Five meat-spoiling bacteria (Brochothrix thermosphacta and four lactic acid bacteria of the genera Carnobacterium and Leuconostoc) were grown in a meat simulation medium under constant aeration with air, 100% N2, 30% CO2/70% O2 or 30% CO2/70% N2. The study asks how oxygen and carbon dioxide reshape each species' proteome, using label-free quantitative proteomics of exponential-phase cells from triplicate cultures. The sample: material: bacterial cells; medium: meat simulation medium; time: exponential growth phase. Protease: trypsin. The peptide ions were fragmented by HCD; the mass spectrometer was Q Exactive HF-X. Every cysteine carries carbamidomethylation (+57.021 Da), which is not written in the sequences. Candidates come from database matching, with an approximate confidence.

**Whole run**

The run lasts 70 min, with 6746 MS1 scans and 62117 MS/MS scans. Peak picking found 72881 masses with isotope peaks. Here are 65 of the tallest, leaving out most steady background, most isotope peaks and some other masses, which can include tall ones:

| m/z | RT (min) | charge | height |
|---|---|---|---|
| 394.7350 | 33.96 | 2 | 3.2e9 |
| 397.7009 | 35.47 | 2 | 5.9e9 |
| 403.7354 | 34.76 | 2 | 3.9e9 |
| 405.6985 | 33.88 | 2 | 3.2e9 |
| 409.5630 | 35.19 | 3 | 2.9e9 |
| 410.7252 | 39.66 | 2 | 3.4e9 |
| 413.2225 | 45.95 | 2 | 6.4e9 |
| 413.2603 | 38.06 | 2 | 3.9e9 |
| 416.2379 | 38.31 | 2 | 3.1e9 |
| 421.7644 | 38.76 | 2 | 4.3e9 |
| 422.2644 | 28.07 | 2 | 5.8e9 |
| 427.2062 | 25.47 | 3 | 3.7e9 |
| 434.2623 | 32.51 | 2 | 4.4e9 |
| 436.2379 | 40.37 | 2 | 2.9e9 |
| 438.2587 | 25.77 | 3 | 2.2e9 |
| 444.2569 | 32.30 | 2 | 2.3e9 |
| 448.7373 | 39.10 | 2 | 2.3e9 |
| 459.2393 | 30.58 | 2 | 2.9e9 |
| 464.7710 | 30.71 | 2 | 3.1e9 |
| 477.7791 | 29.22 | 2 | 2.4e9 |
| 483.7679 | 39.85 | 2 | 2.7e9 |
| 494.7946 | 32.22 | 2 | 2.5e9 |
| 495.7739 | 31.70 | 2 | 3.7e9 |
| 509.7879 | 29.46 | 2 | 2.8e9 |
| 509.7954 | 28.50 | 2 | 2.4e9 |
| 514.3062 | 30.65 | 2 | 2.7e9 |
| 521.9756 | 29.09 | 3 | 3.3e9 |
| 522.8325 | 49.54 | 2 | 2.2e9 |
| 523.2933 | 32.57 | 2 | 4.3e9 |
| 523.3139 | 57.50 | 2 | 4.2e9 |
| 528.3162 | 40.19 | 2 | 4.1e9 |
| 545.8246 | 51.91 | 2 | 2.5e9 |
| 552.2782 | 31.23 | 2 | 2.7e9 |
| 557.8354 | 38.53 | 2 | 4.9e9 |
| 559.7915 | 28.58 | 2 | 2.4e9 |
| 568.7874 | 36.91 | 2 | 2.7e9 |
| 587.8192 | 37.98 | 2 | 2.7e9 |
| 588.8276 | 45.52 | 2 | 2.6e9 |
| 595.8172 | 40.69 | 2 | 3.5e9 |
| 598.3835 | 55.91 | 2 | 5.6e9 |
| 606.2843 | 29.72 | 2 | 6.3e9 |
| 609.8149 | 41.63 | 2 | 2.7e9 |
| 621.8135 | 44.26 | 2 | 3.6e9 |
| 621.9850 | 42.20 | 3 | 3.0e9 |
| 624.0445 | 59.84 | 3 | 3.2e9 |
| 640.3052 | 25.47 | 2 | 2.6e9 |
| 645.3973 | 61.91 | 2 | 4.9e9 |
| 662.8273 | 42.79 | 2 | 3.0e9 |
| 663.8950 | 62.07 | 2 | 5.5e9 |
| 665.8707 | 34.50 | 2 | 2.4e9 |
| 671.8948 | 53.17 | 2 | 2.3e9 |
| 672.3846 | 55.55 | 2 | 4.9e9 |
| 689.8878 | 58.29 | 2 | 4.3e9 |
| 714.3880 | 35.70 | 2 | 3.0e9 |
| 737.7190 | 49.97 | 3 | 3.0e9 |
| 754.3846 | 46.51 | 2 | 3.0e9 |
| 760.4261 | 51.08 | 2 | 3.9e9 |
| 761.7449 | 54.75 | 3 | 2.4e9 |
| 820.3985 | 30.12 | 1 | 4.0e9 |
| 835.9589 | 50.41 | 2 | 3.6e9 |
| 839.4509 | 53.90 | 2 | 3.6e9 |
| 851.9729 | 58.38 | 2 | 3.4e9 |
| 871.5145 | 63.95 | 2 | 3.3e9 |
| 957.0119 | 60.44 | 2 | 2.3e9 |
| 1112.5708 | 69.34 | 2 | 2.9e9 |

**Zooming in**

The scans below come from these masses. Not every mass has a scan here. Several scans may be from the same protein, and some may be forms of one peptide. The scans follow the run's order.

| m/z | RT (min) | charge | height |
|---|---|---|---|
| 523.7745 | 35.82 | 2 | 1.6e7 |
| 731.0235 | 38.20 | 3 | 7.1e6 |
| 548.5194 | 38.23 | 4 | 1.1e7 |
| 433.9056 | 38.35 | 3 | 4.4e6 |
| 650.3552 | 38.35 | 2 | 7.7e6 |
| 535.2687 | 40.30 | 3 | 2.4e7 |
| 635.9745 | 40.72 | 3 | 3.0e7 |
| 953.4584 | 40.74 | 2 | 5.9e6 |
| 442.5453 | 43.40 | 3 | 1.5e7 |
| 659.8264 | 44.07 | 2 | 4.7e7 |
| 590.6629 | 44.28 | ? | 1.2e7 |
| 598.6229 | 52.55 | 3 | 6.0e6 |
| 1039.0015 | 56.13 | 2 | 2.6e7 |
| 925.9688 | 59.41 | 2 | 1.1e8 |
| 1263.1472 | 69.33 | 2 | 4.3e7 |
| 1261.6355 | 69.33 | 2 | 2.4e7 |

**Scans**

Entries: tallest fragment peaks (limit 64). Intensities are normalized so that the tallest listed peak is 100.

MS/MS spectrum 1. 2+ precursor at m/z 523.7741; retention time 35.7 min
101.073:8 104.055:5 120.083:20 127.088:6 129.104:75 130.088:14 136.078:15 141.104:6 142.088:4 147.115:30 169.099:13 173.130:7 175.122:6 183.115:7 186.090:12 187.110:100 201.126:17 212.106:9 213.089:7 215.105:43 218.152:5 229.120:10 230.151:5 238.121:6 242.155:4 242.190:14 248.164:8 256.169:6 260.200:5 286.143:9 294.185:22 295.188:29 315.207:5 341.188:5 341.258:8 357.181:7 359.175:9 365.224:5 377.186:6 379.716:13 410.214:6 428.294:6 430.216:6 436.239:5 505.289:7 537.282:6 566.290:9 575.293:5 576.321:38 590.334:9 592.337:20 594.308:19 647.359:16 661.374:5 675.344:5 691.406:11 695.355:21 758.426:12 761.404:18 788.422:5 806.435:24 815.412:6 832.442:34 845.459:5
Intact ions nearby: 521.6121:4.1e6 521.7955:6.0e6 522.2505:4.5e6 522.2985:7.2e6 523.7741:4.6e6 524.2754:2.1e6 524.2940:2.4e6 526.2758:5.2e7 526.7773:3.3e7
Fragment matches:
147.115 → y1
218.152 → y2
365.224 → y3
576.321 → y5
647.359 → y6
761.404 → y7
832.442 → y8
215.105 → b2
286.143 → b3
129.104 → y1-H2O
130.088 → y1-NH3
201.126 → y2-NH3
815.412 → y8-NH3
187.110 → a2
141.104 → internal-AP-CO
169.099 → internal-AP
186.090 → internal-AN
212.106 → internal-PN
359.175 → internal-PNF
430.216 → internal-APNF
120.083 → F immonium
Suggested sequence: DVANAPNFAK - confident, 99%
Source protein: DNA polymerase III polC-type (CKN69_06970, A0A7Z8D0I1)
Probably mixed in: AGIDVGSTTVK (2+, m/z 524.29): b3 242.155, b4 357.181, y6 592.337, y7 691.406, y8 806.435

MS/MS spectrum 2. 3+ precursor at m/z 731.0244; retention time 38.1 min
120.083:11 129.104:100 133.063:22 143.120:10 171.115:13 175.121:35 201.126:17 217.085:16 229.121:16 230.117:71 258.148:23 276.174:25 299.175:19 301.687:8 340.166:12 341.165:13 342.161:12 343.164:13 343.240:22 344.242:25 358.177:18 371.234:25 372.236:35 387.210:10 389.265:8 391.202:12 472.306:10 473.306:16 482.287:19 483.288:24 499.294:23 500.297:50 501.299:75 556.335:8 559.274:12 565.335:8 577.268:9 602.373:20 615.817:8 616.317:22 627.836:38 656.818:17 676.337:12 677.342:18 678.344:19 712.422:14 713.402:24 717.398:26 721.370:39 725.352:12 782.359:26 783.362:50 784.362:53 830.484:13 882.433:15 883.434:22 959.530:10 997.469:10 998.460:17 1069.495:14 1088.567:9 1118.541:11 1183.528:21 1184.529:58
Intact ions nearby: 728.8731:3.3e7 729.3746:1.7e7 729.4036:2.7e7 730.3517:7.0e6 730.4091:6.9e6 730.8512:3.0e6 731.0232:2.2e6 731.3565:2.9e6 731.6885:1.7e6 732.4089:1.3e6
Fragment matches:
175.121 → y1
602.373 → y5
301.687 → y5++
717.398 → y6
830.484 → y7
959.530 → y8
1088.567 → y9
217.085 → b2
725.352 → parent-NH3+++
Suggested sequence: TDENKNWSQEEIDGIKER - probable, 90%
Source protein: DUF59 domain-containing protein (CKN69_10670, A0A2R8A0K3)

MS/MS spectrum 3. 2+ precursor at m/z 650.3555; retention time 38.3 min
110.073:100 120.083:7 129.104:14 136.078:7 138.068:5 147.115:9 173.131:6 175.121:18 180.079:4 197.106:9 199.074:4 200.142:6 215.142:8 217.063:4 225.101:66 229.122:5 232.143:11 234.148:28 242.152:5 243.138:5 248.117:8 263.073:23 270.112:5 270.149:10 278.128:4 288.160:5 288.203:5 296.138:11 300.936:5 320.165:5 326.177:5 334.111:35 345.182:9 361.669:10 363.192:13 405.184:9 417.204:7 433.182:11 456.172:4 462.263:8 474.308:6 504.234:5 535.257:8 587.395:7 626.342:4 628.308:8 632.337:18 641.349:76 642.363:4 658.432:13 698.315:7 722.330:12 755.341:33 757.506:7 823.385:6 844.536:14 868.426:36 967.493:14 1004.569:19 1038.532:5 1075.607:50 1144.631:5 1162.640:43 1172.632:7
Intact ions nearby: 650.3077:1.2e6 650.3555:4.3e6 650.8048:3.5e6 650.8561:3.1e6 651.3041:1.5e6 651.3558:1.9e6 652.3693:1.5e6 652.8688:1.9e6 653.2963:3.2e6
Fragment matches:
175.121 → y1
474.308 → y4
587.395 → y5
658.432 → y6
757.506 → y7
844.536 → y8
1004.569 → y9
1075.607 → y10
1162.640 → y11
225.101 → b2
296.138 → b3
456.172 → b4
1144.631 → y11-H2O
278.128 → b3-H2O
197.106 → a2
641.349 → parent-H2O++
215.142 → internal-LT
110.073 → H immonium
Suggested sequence: HSACSVALTVVR - confident, 99%
Source protein: DNA polymerase III polC-type (CKN69_06970, A0A7Z8D0I1)
Probably mixed in: M(ox)DAVLGYSTDGR (2+, m/z 650.80): y2 232.143, b2 263.073, b3 334.111, b4 433.182, y5 535.257, y6 698.315, y7 755.341, y8 868.426, y9 967.493, y10 1038.532

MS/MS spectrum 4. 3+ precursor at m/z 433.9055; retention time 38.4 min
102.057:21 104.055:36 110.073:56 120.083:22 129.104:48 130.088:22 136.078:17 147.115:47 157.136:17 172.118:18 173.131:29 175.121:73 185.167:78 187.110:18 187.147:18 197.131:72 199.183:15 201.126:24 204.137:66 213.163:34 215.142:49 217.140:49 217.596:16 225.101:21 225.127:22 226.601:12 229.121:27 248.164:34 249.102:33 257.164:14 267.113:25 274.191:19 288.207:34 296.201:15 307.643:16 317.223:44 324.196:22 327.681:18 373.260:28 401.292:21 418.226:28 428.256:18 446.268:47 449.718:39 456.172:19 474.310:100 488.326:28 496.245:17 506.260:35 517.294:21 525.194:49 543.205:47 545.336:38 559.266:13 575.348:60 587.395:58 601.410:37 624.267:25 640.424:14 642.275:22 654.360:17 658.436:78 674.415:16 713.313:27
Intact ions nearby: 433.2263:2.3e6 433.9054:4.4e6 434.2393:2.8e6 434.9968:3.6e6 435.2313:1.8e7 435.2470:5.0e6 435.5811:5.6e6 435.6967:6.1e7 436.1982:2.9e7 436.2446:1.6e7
Same neutral mass as scan 3, at another charge and at about the same time. Shared peaks include scan 3's b2, b4, y1, y4, y5 and y6.
Fragment matches:
175.121 → y1
274.191 → y2
373.260 → y3
474.310 → y4
587.395 → y5
658.436 → y6
225.101 → b2
456.172 → b4
543.205 → b5
642.275 → b6
713.313 → b7
257.164 → y2-NH3
640.424 → y6-H2O
525.194 → b5-H2O
624.267 → b6-H2O
110.073 → H immonium
Suggested sequence: HSACSVALTVVR - confident, 99%
Source protein: DNA polymerase III polC-type (CKN69_06970, A0A7Z8D0I1)

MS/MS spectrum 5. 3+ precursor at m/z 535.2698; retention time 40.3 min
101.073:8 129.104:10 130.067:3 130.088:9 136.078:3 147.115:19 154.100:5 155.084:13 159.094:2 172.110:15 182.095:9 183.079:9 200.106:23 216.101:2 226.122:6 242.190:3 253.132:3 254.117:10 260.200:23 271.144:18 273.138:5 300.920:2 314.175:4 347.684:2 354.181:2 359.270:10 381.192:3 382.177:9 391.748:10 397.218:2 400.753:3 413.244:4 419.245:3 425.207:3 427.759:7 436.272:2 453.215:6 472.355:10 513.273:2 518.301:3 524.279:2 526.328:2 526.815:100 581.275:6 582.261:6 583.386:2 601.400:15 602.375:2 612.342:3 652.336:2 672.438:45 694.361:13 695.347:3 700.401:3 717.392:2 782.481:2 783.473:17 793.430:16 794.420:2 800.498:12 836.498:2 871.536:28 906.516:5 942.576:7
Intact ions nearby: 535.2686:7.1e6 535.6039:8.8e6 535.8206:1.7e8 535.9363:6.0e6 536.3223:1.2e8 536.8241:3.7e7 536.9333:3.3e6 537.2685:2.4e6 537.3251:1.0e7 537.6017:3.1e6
Fragment matches:
717.392 → y6
652.336 → y11++
273.138 → a2
159.094 → W immonium
Suggested sequence: NWSQEEIDGIKER - possible, 60%; alternatively another sequence or form - possible, 40%
Source protein: DUF59 domain-containing protein (CKN69_10670, A0A2R8A0K3), if the peptide is right

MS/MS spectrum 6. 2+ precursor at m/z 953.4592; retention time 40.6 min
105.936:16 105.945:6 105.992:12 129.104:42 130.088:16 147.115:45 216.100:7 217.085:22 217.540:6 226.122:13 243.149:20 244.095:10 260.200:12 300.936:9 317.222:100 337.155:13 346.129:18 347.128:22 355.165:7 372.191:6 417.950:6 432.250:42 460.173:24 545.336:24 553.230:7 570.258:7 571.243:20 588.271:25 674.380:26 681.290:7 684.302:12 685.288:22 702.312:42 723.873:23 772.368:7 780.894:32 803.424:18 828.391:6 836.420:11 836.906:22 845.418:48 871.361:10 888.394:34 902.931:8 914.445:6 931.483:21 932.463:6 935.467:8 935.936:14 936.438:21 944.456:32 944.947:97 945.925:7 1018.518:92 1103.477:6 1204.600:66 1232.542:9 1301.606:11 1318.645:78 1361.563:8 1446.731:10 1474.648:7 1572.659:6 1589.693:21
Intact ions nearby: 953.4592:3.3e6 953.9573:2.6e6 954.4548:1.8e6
Relative to scan 2, the neutral mass is about 285.15 Da lighter. The peaks in common include that scan's b2. Moved by the same mass: that scan's y5 to 317.222 (y3 here), y6 to 432.250 (y4 here), y7 to 545.336 (y5 here), y8 to 674.380 (y6 here), y9 to 803.424 (y7 here).
Fragment matches:
147.115 → y1
260.200 → y2
317.222 → y3
432.250 → y4
545.336 → y5
674.380 → y6
803.424 → y7
931.483 → y8
1018.518 → y9
1204.600 → y10
1318.645 → y11
1446.731 → y12
723.873 → y12++
780.894 → y13++
845.418 → y14++
902.931 → y15++
217.085 → b2
346.129 → b3
460.173 → b4
588.271 → b5
702.312 → b6
888.394 → b7
1232.542 → b10
681.290 → b11++
1474.648 → b12
1589.693 → b13
129.104 → y1-H2O
130.088 → y1-NH3
1301.606 → y11-NH3
836.420 → y14-H2O++
836.906 → y14-NH3++
570.258 → b5-H2O
571.243 → b5-NH3
684.302 → b6-H2O
685.288 → b6-NH3
871.361 → b7-NH3
1572.659 → b13-NH3
944.456 → parent-H2O++
944.947 → parent-NH3++
216.100 → internal-SQ
243.149 → internal-NK
244.095 → internal-EN
372.191 → internal-ENK
Suggested sequence: TDENKNWSQEEIDGIK - confident, 99%
Source protein: DUF59 domain-containing protein (CKN69_10670, A0A2R8A0K3)

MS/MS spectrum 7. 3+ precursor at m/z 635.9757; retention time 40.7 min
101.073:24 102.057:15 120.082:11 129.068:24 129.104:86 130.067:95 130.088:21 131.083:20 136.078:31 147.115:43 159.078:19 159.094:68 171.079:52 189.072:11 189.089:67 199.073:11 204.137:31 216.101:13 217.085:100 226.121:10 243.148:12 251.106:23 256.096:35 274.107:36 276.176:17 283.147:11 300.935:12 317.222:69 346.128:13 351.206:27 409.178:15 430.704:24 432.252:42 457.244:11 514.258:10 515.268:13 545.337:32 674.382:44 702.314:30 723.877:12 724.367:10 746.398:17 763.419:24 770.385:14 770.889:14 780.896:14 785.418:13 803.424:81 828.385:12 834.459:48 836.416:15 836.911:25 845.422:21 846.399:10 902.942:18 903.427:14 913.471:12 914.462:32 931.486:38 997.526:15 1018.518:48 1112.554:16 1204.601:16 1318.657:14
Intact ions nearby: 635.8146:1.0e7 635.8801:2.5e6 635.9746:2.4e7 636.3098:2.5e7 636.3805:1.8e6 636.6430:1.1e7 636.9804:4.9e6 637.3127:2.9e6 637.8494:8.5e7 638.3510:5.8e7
The same neutral mass as scan 6, in a different charge state and at about the same time. Recurring here: scan 6's y7, y8, y9, y10, y11, y12++, y13++ and y14++.
Fragment matches:
147.115 → y1
317.222 → y3
432.252 → y4
545.337 → y5
674.382 → y6
803.424 → y7
931.486 → y8
1018.518 → y9
1204.601 → y10
1318.657 → y11
723.877 → y12++
780.896 → y13++
845.422 → y14++
217.085 → b2
346.128 → b3
702.314 → b6
129.104 → y1-H2O
130.088 → y1-NH3
785.418 → y7-H2O
913.471 → y8-H2O
914.462 → y8-NH3
457.244 → y8-H2O++
836.416 → y14-H2O++
836.911 → y14-NH3++
199.073 → b2-H2O
189.089 → a2
216.101 → internal-SQ
243.148 → internal-NK
101.073 → Q immonium
102.057 → E immonium
159.094 → W immonium
Suggested sequence: TDENKNWSQEEIDGIK - confident, 99%
Source protein: DUF59 domain-containing protein (CKN69_10670, A0A2R8A0K3)

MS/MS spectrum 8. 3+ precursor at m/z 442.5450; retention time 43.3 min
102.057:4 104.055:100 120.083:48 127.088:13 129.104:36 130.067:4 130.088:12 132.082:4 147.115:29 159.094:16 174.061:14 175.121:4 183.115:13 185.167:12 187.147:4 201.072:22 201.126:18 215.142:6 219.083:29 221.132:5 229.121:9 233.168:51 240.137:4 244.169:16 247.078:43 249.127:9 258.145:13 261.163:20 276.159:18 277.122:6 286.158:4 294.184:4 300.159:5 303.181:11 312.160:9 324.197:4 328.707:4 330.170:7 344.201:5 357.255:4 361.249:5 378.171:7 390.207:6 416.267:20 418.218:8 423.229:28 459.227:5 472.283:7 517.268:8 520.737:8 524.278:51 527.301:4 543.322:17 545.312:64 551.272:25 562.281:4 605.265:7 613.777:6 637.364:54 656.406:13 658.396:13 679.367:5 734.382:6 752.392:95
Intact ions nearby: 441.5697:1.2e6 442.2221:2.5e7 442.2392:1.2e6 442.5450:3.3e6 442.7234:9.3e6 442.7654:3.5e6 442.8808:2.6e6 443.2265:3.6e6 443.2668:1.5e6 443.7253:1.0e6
Fragment matches:
147.115 → y1
294.184 → y2
551.272 → y4
679.367 → y5
520.737 → y8++
613.777 → y9++
286.158 → b2
129.104 → y1-H2O
130.088 → y1-NH3
605.265 → y9-NH3++
104.055 → M immonium
120.083 → F immonium
159.094 → W immonium
Suggested sequence: VWDDMKPCFK - confident, 99%
Source protein: DNA polymerase III polC-type (CKN69_06970, A0A7Z8D0I1)
Probably mixed in: MDITFEK (2+, m/z 442.22): b2 247.078, y2 276.159, y3 423.229, y4 524.278, y5 637.364, y6 752.392

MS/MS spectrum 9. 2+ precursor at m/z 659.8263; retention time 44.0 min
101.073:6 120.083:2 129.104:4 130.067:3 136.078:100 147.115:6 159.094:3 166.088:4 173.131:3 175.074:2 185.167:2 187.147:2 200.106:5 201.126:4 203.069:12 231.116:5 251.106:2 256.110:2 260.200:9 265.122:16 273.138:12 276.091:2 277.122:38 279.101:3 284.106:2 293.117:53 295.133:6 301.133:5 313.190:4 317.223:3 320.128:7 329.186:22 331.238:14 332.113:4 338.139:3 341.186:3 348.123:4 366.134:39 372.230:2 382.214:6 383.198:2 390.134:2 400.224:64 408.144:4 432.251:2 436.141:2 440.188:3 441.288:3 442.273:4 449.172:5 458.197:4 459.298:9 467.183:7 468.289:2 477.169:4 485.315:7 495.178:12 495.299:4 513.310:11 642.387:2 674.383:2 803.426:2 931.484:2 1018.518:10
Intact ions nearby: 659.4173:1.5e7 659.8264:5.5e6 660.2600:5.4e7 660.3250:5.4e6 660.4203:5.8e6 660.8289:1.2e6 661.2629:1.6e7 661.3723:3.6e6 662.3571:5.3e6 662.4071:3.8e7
Against scan 6, the neutral mass is about 587.27 Da lighter. The peaks in common include that scan's y1, y2, y3, y4, y6, y7, y8 and y9. Shifted by that mass: that scan's b7 to 301.133 (b2 here).
Fragment matches:
147.115 → y1
260.200 → y2
317.223 → y3
432.251 → y4
674.383 → y6
803.426 → y7
931.484 → y8
1018.518 → y9
301.133 → b2
129.104 → y1-H2O
284.106 → b2-NH3
273.138 → a2
101.073 → Q immonium
159.094 → W immonium
Suggested sequence: NWSQEEIDGIK - probable, 90%
Source protein: DUF59 domain-containing protein (CKN69_10670, A0A2R8A0K3)

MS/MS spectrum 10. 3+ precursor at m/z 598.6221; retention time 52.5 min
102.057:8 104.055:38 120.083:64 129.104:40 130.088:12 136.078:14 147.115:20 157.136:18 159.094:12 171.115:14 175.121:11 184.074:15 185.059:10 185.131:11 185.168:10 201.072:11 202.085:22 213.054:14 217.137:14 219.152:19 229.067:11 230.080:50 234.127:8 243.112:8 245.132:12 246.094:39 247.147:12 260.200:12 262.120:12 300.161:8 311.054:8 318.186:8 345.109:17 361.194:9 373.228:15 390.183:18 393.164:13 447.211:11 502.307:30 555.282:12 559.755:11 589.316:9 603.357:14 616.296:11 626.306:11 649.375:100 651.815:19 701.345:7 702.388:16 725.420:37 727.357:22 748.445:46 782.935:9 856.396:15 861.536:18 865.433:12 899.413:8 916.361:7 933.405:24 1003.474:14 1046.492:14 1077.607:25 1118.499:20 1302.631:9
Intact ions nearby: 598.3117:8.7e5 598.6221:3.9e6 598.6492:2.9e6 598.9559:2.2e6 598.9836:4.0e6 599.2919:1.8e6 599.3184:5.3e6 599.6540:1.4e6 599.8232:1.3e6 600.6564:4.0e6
Fragment matches:
175.121 → y1
626.306 → y5
727.357 → y6
856.396 → y7
1003.474 → y8
1118.499 → y9
559.755 → y9++
616.296 → y10++
1302.631 → y11
651.815 → y11++
701.345 → y12++
246.094 → b2
393.164 → b3
229.067 → b2-NH3
300.161 → internal-ALD
318.186 → internal-FVA
361.194 → internal-NFV
102.057 → E immonium
104.055 → M immonium
120.083 → F immonium
Suggested sequence: MNFVALDFETANHER - confident, 99%
Source protein: DNA polymerase III polC-type (CKN69_06970, A0A7Z8D0I1)

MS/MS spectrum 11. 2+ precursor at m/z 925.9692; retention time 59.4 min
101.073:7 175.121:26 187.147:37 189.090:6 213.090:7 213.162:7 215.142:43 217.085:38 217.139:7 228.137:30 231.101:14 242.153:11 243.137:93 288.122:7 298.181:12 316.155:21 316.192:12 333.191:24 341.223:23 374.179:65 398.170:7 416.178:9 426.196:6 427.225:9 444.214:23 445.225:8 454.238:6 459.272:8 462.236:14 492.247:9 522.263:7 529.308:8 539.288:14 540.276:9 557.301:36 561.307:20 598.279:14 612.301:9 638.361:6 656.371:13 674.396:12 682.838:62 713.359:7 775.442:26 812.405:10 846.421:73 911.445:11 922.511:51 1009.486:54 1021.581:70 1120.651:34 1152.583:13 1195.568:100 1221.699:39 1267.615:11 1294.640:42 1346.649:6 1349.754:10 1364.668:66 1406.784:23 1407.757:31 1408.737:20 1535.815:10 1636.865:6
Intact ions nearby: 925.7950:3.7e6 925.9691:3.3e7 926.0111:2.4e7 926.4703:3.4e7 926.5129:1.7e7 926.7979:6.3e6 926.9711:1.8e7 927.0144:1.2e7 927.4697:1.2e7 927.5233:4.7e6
Fragment matches:
175.121 → y1
492.247 → y4
846.421 → y7
1009.486 → y8
1195.568 → y9
1294.640 → y10
217.085 → b2
316.155 → b3
444.214 → b4
557.301 → b5
656.371 → b6
539.288 → b5-H2O
540.276 → b5-NH3
638.361 → b6-H2O
189.090 → a2
529.308 → a5
341.223 → internal-VQL
101.073 → Q immonium
Suggested sequence: SEVQLVWYPAWTTDR - confident, 99%
Source protein: DUF59 domain-containing protein (CKN69_10670, A0A2R8A0K3)
Probably mixed in: TLTEGQTVVFTIVEGTR (2+, m/z 926.01): b2 215.142, b3 316.192, y3 333.191, y4 462.236, y5 561.307, y6 674.396, y7 775.442, y8 922.511, y9 1021.581, y10 1120.651, y11 1221.699, y12 1349.754, y13 1406.784, y15 1636.865

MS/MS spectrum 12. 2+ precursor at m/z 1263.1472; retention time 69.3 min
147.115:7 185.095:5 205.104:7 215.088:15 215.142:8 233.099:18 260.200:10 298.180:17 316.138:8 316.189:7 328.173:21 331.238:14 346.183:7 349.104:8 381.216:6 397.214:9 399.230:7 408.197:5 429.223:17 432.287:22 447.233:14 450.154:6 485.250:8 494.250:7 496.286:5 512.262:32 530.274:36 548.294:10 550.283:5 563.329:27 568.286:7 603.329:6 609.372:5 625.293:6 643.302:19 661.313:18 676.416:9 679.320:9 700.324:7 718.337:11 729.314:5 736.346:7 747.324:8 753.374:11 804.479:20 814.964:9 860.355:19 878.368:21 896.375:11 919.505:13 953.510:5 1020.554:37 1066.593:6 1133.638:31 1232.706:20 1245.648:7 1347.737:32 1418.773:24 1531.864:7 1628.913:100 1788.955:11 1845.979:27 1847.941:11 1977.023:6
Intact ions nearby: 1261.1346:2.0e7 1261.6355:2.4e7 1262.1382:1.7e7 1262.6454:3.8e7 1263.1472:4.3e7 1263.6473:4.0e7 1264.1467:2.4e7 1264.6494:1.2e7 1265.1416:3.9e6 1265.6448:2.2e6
Fragment matches:
147.115 → y1
260.200 → y2
331.238 → y3
432.287 → y4
563.329 → y5
676.416 → y6
804.479 → y7
919.505 → y8
1020.554 → y9
1133.638 → y10
1232.706 → y11
1347.737 → y12
1418.773 → y13
1531.864 → y14
1628.913 → y15
814.964 → y15++
1788.955 → y16
1845.979 → y17
1977.023 → y18
233.099 → b2
346.183 → b3
447.233 → b4
679.320 → b6
736.346 → b7
896.375 → b8
215.088 → b2-H2O
328.173 → b3-H2O
429.223 → b4-H2O
530.274 → b5-H2O
661.313 → b6-H2O
718.337 → b7-H2O
878.368 → b8-H2O
205.104 → a2
215.142 → internal-TL
298.180 → internal-TLT-H2O
316.189 → internal-TLT
349.104 → internal-MGC
397.214 → internal-PLAD
399.230 → internal-LADV
450.154 → internal-TMGC
496.286 → internal-PLADV
609.372 → internal-PLADVI
Suggested sequence: MTLTTMGCPLADVITDQIMTALK at M+1 - confident, 99%
Source protein: DUF59 domain-containing protein (CKN69_10670, A0A2R8A0K3)

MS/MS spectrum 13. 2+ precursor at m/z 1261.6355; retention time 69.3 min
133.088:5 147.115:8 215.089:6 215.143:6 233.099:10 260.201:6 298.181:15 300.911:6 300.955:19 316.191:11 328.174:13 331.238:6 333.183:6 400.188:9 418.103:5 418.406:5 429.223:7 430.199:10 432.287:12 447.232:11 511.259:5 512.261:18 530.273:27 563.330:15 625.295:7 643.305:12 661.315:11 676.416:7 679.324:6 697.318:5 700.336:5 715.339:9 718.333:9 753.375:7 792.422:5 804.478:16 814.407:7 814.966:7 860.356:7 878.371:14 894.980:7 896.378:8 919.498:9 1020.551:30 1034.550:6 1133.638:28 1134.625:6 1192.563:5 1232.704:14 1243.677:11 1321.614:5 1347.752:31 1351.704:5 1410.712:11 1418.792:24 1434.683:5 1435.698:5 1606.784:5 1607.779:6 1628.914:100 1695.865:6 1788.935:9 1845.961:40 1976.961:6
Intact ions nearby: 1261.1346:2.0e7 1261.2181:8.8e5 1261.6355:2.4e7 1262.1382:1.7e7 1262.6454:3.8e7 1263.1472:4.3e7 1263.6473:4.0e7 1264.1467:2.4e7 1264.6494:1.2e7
Fragment matches: none
Suggested sequence: unassigned

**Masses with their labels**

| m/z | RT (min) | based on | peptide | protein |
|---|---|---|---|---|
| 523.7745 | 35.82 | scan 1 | DVANAPNFAK | DNA polymerase III polC-type (A0A7Z8D0I1) |
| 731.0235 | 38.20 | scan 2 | TDENKNWSQEEIDGIKER | DUF59 domain-containing protein (A0A2R8A0K3) |
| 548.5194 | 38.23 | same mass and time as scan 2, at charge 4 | TDENKNWSQEEIDGIKER | DUF59 domain-containing protein (A0A2R8A0K3) |
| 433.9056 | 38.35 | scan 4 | HSACSVALTVVR | DNA polymerase III polC-type (A0A7Z8D0I1) |
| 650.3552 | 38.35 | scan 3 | HSACSVALTVVR | DNA polymerase III polC-type (A0A7Z8D0I1) |
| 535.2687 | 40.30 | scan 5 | NWSQEEIDGIKER (uncertain) | DUF59 domain-containing protein (A0A2R8A0K3), if the peptide is right |
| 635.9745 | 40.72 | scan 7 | TDENKNWSQEEIDGIK | DUF59 domain-containing protein (A0A2R8A0K3) |
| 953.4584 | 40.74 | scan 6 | TDENKNWSQEEIDGIK | DUF59 domain-containing protein (A0A2R8A0K3) |
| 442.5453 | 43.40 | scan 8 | VWDDMKPCFK | DNA polymerase III polC-type (A0A7Z8D0I1) |
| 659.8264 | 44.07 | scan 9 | NWSQEEIDGIK | DUF59 domain-containing protein (A0A2R8A0K3) |
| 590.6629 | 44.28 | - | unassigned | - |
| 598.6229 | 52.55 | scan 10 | MNFVALDFETANHER | DNA polymerase III polC-type (A0A7Z8D0I1) |
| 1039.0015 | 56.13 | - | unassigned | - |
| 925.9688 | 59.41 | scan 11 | SEVQLVWYPAWTTDR | DUF59 domain-containing protein (A0A2R8A0K3) |
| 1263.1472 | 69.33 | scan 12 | MTLTTMGCPLADVITDQIMTALK at M+1 | DUF59 domain-containing protein (A0A2R8A0K3) |
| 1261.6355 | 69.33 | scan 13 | unassigned | - |

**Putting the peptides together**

- Scans 1, 3, 4, 8 and 10: 4 peptides of DNA polymerase III polC-type (CKN69_06970, A0A7Z8D0I1). These scans cover residues 1-27 and 59-78 of its 177 residues.
- Scans 2, 6, 7, 9, 11 and 12: 5 peptides of DUF59 domain-containing protein (CKN69_10670, A0A2R8A0K3). These scans cover residues 2-19, 57-79 and 87-101 of its 113 residues. Scan 5 may belong here too.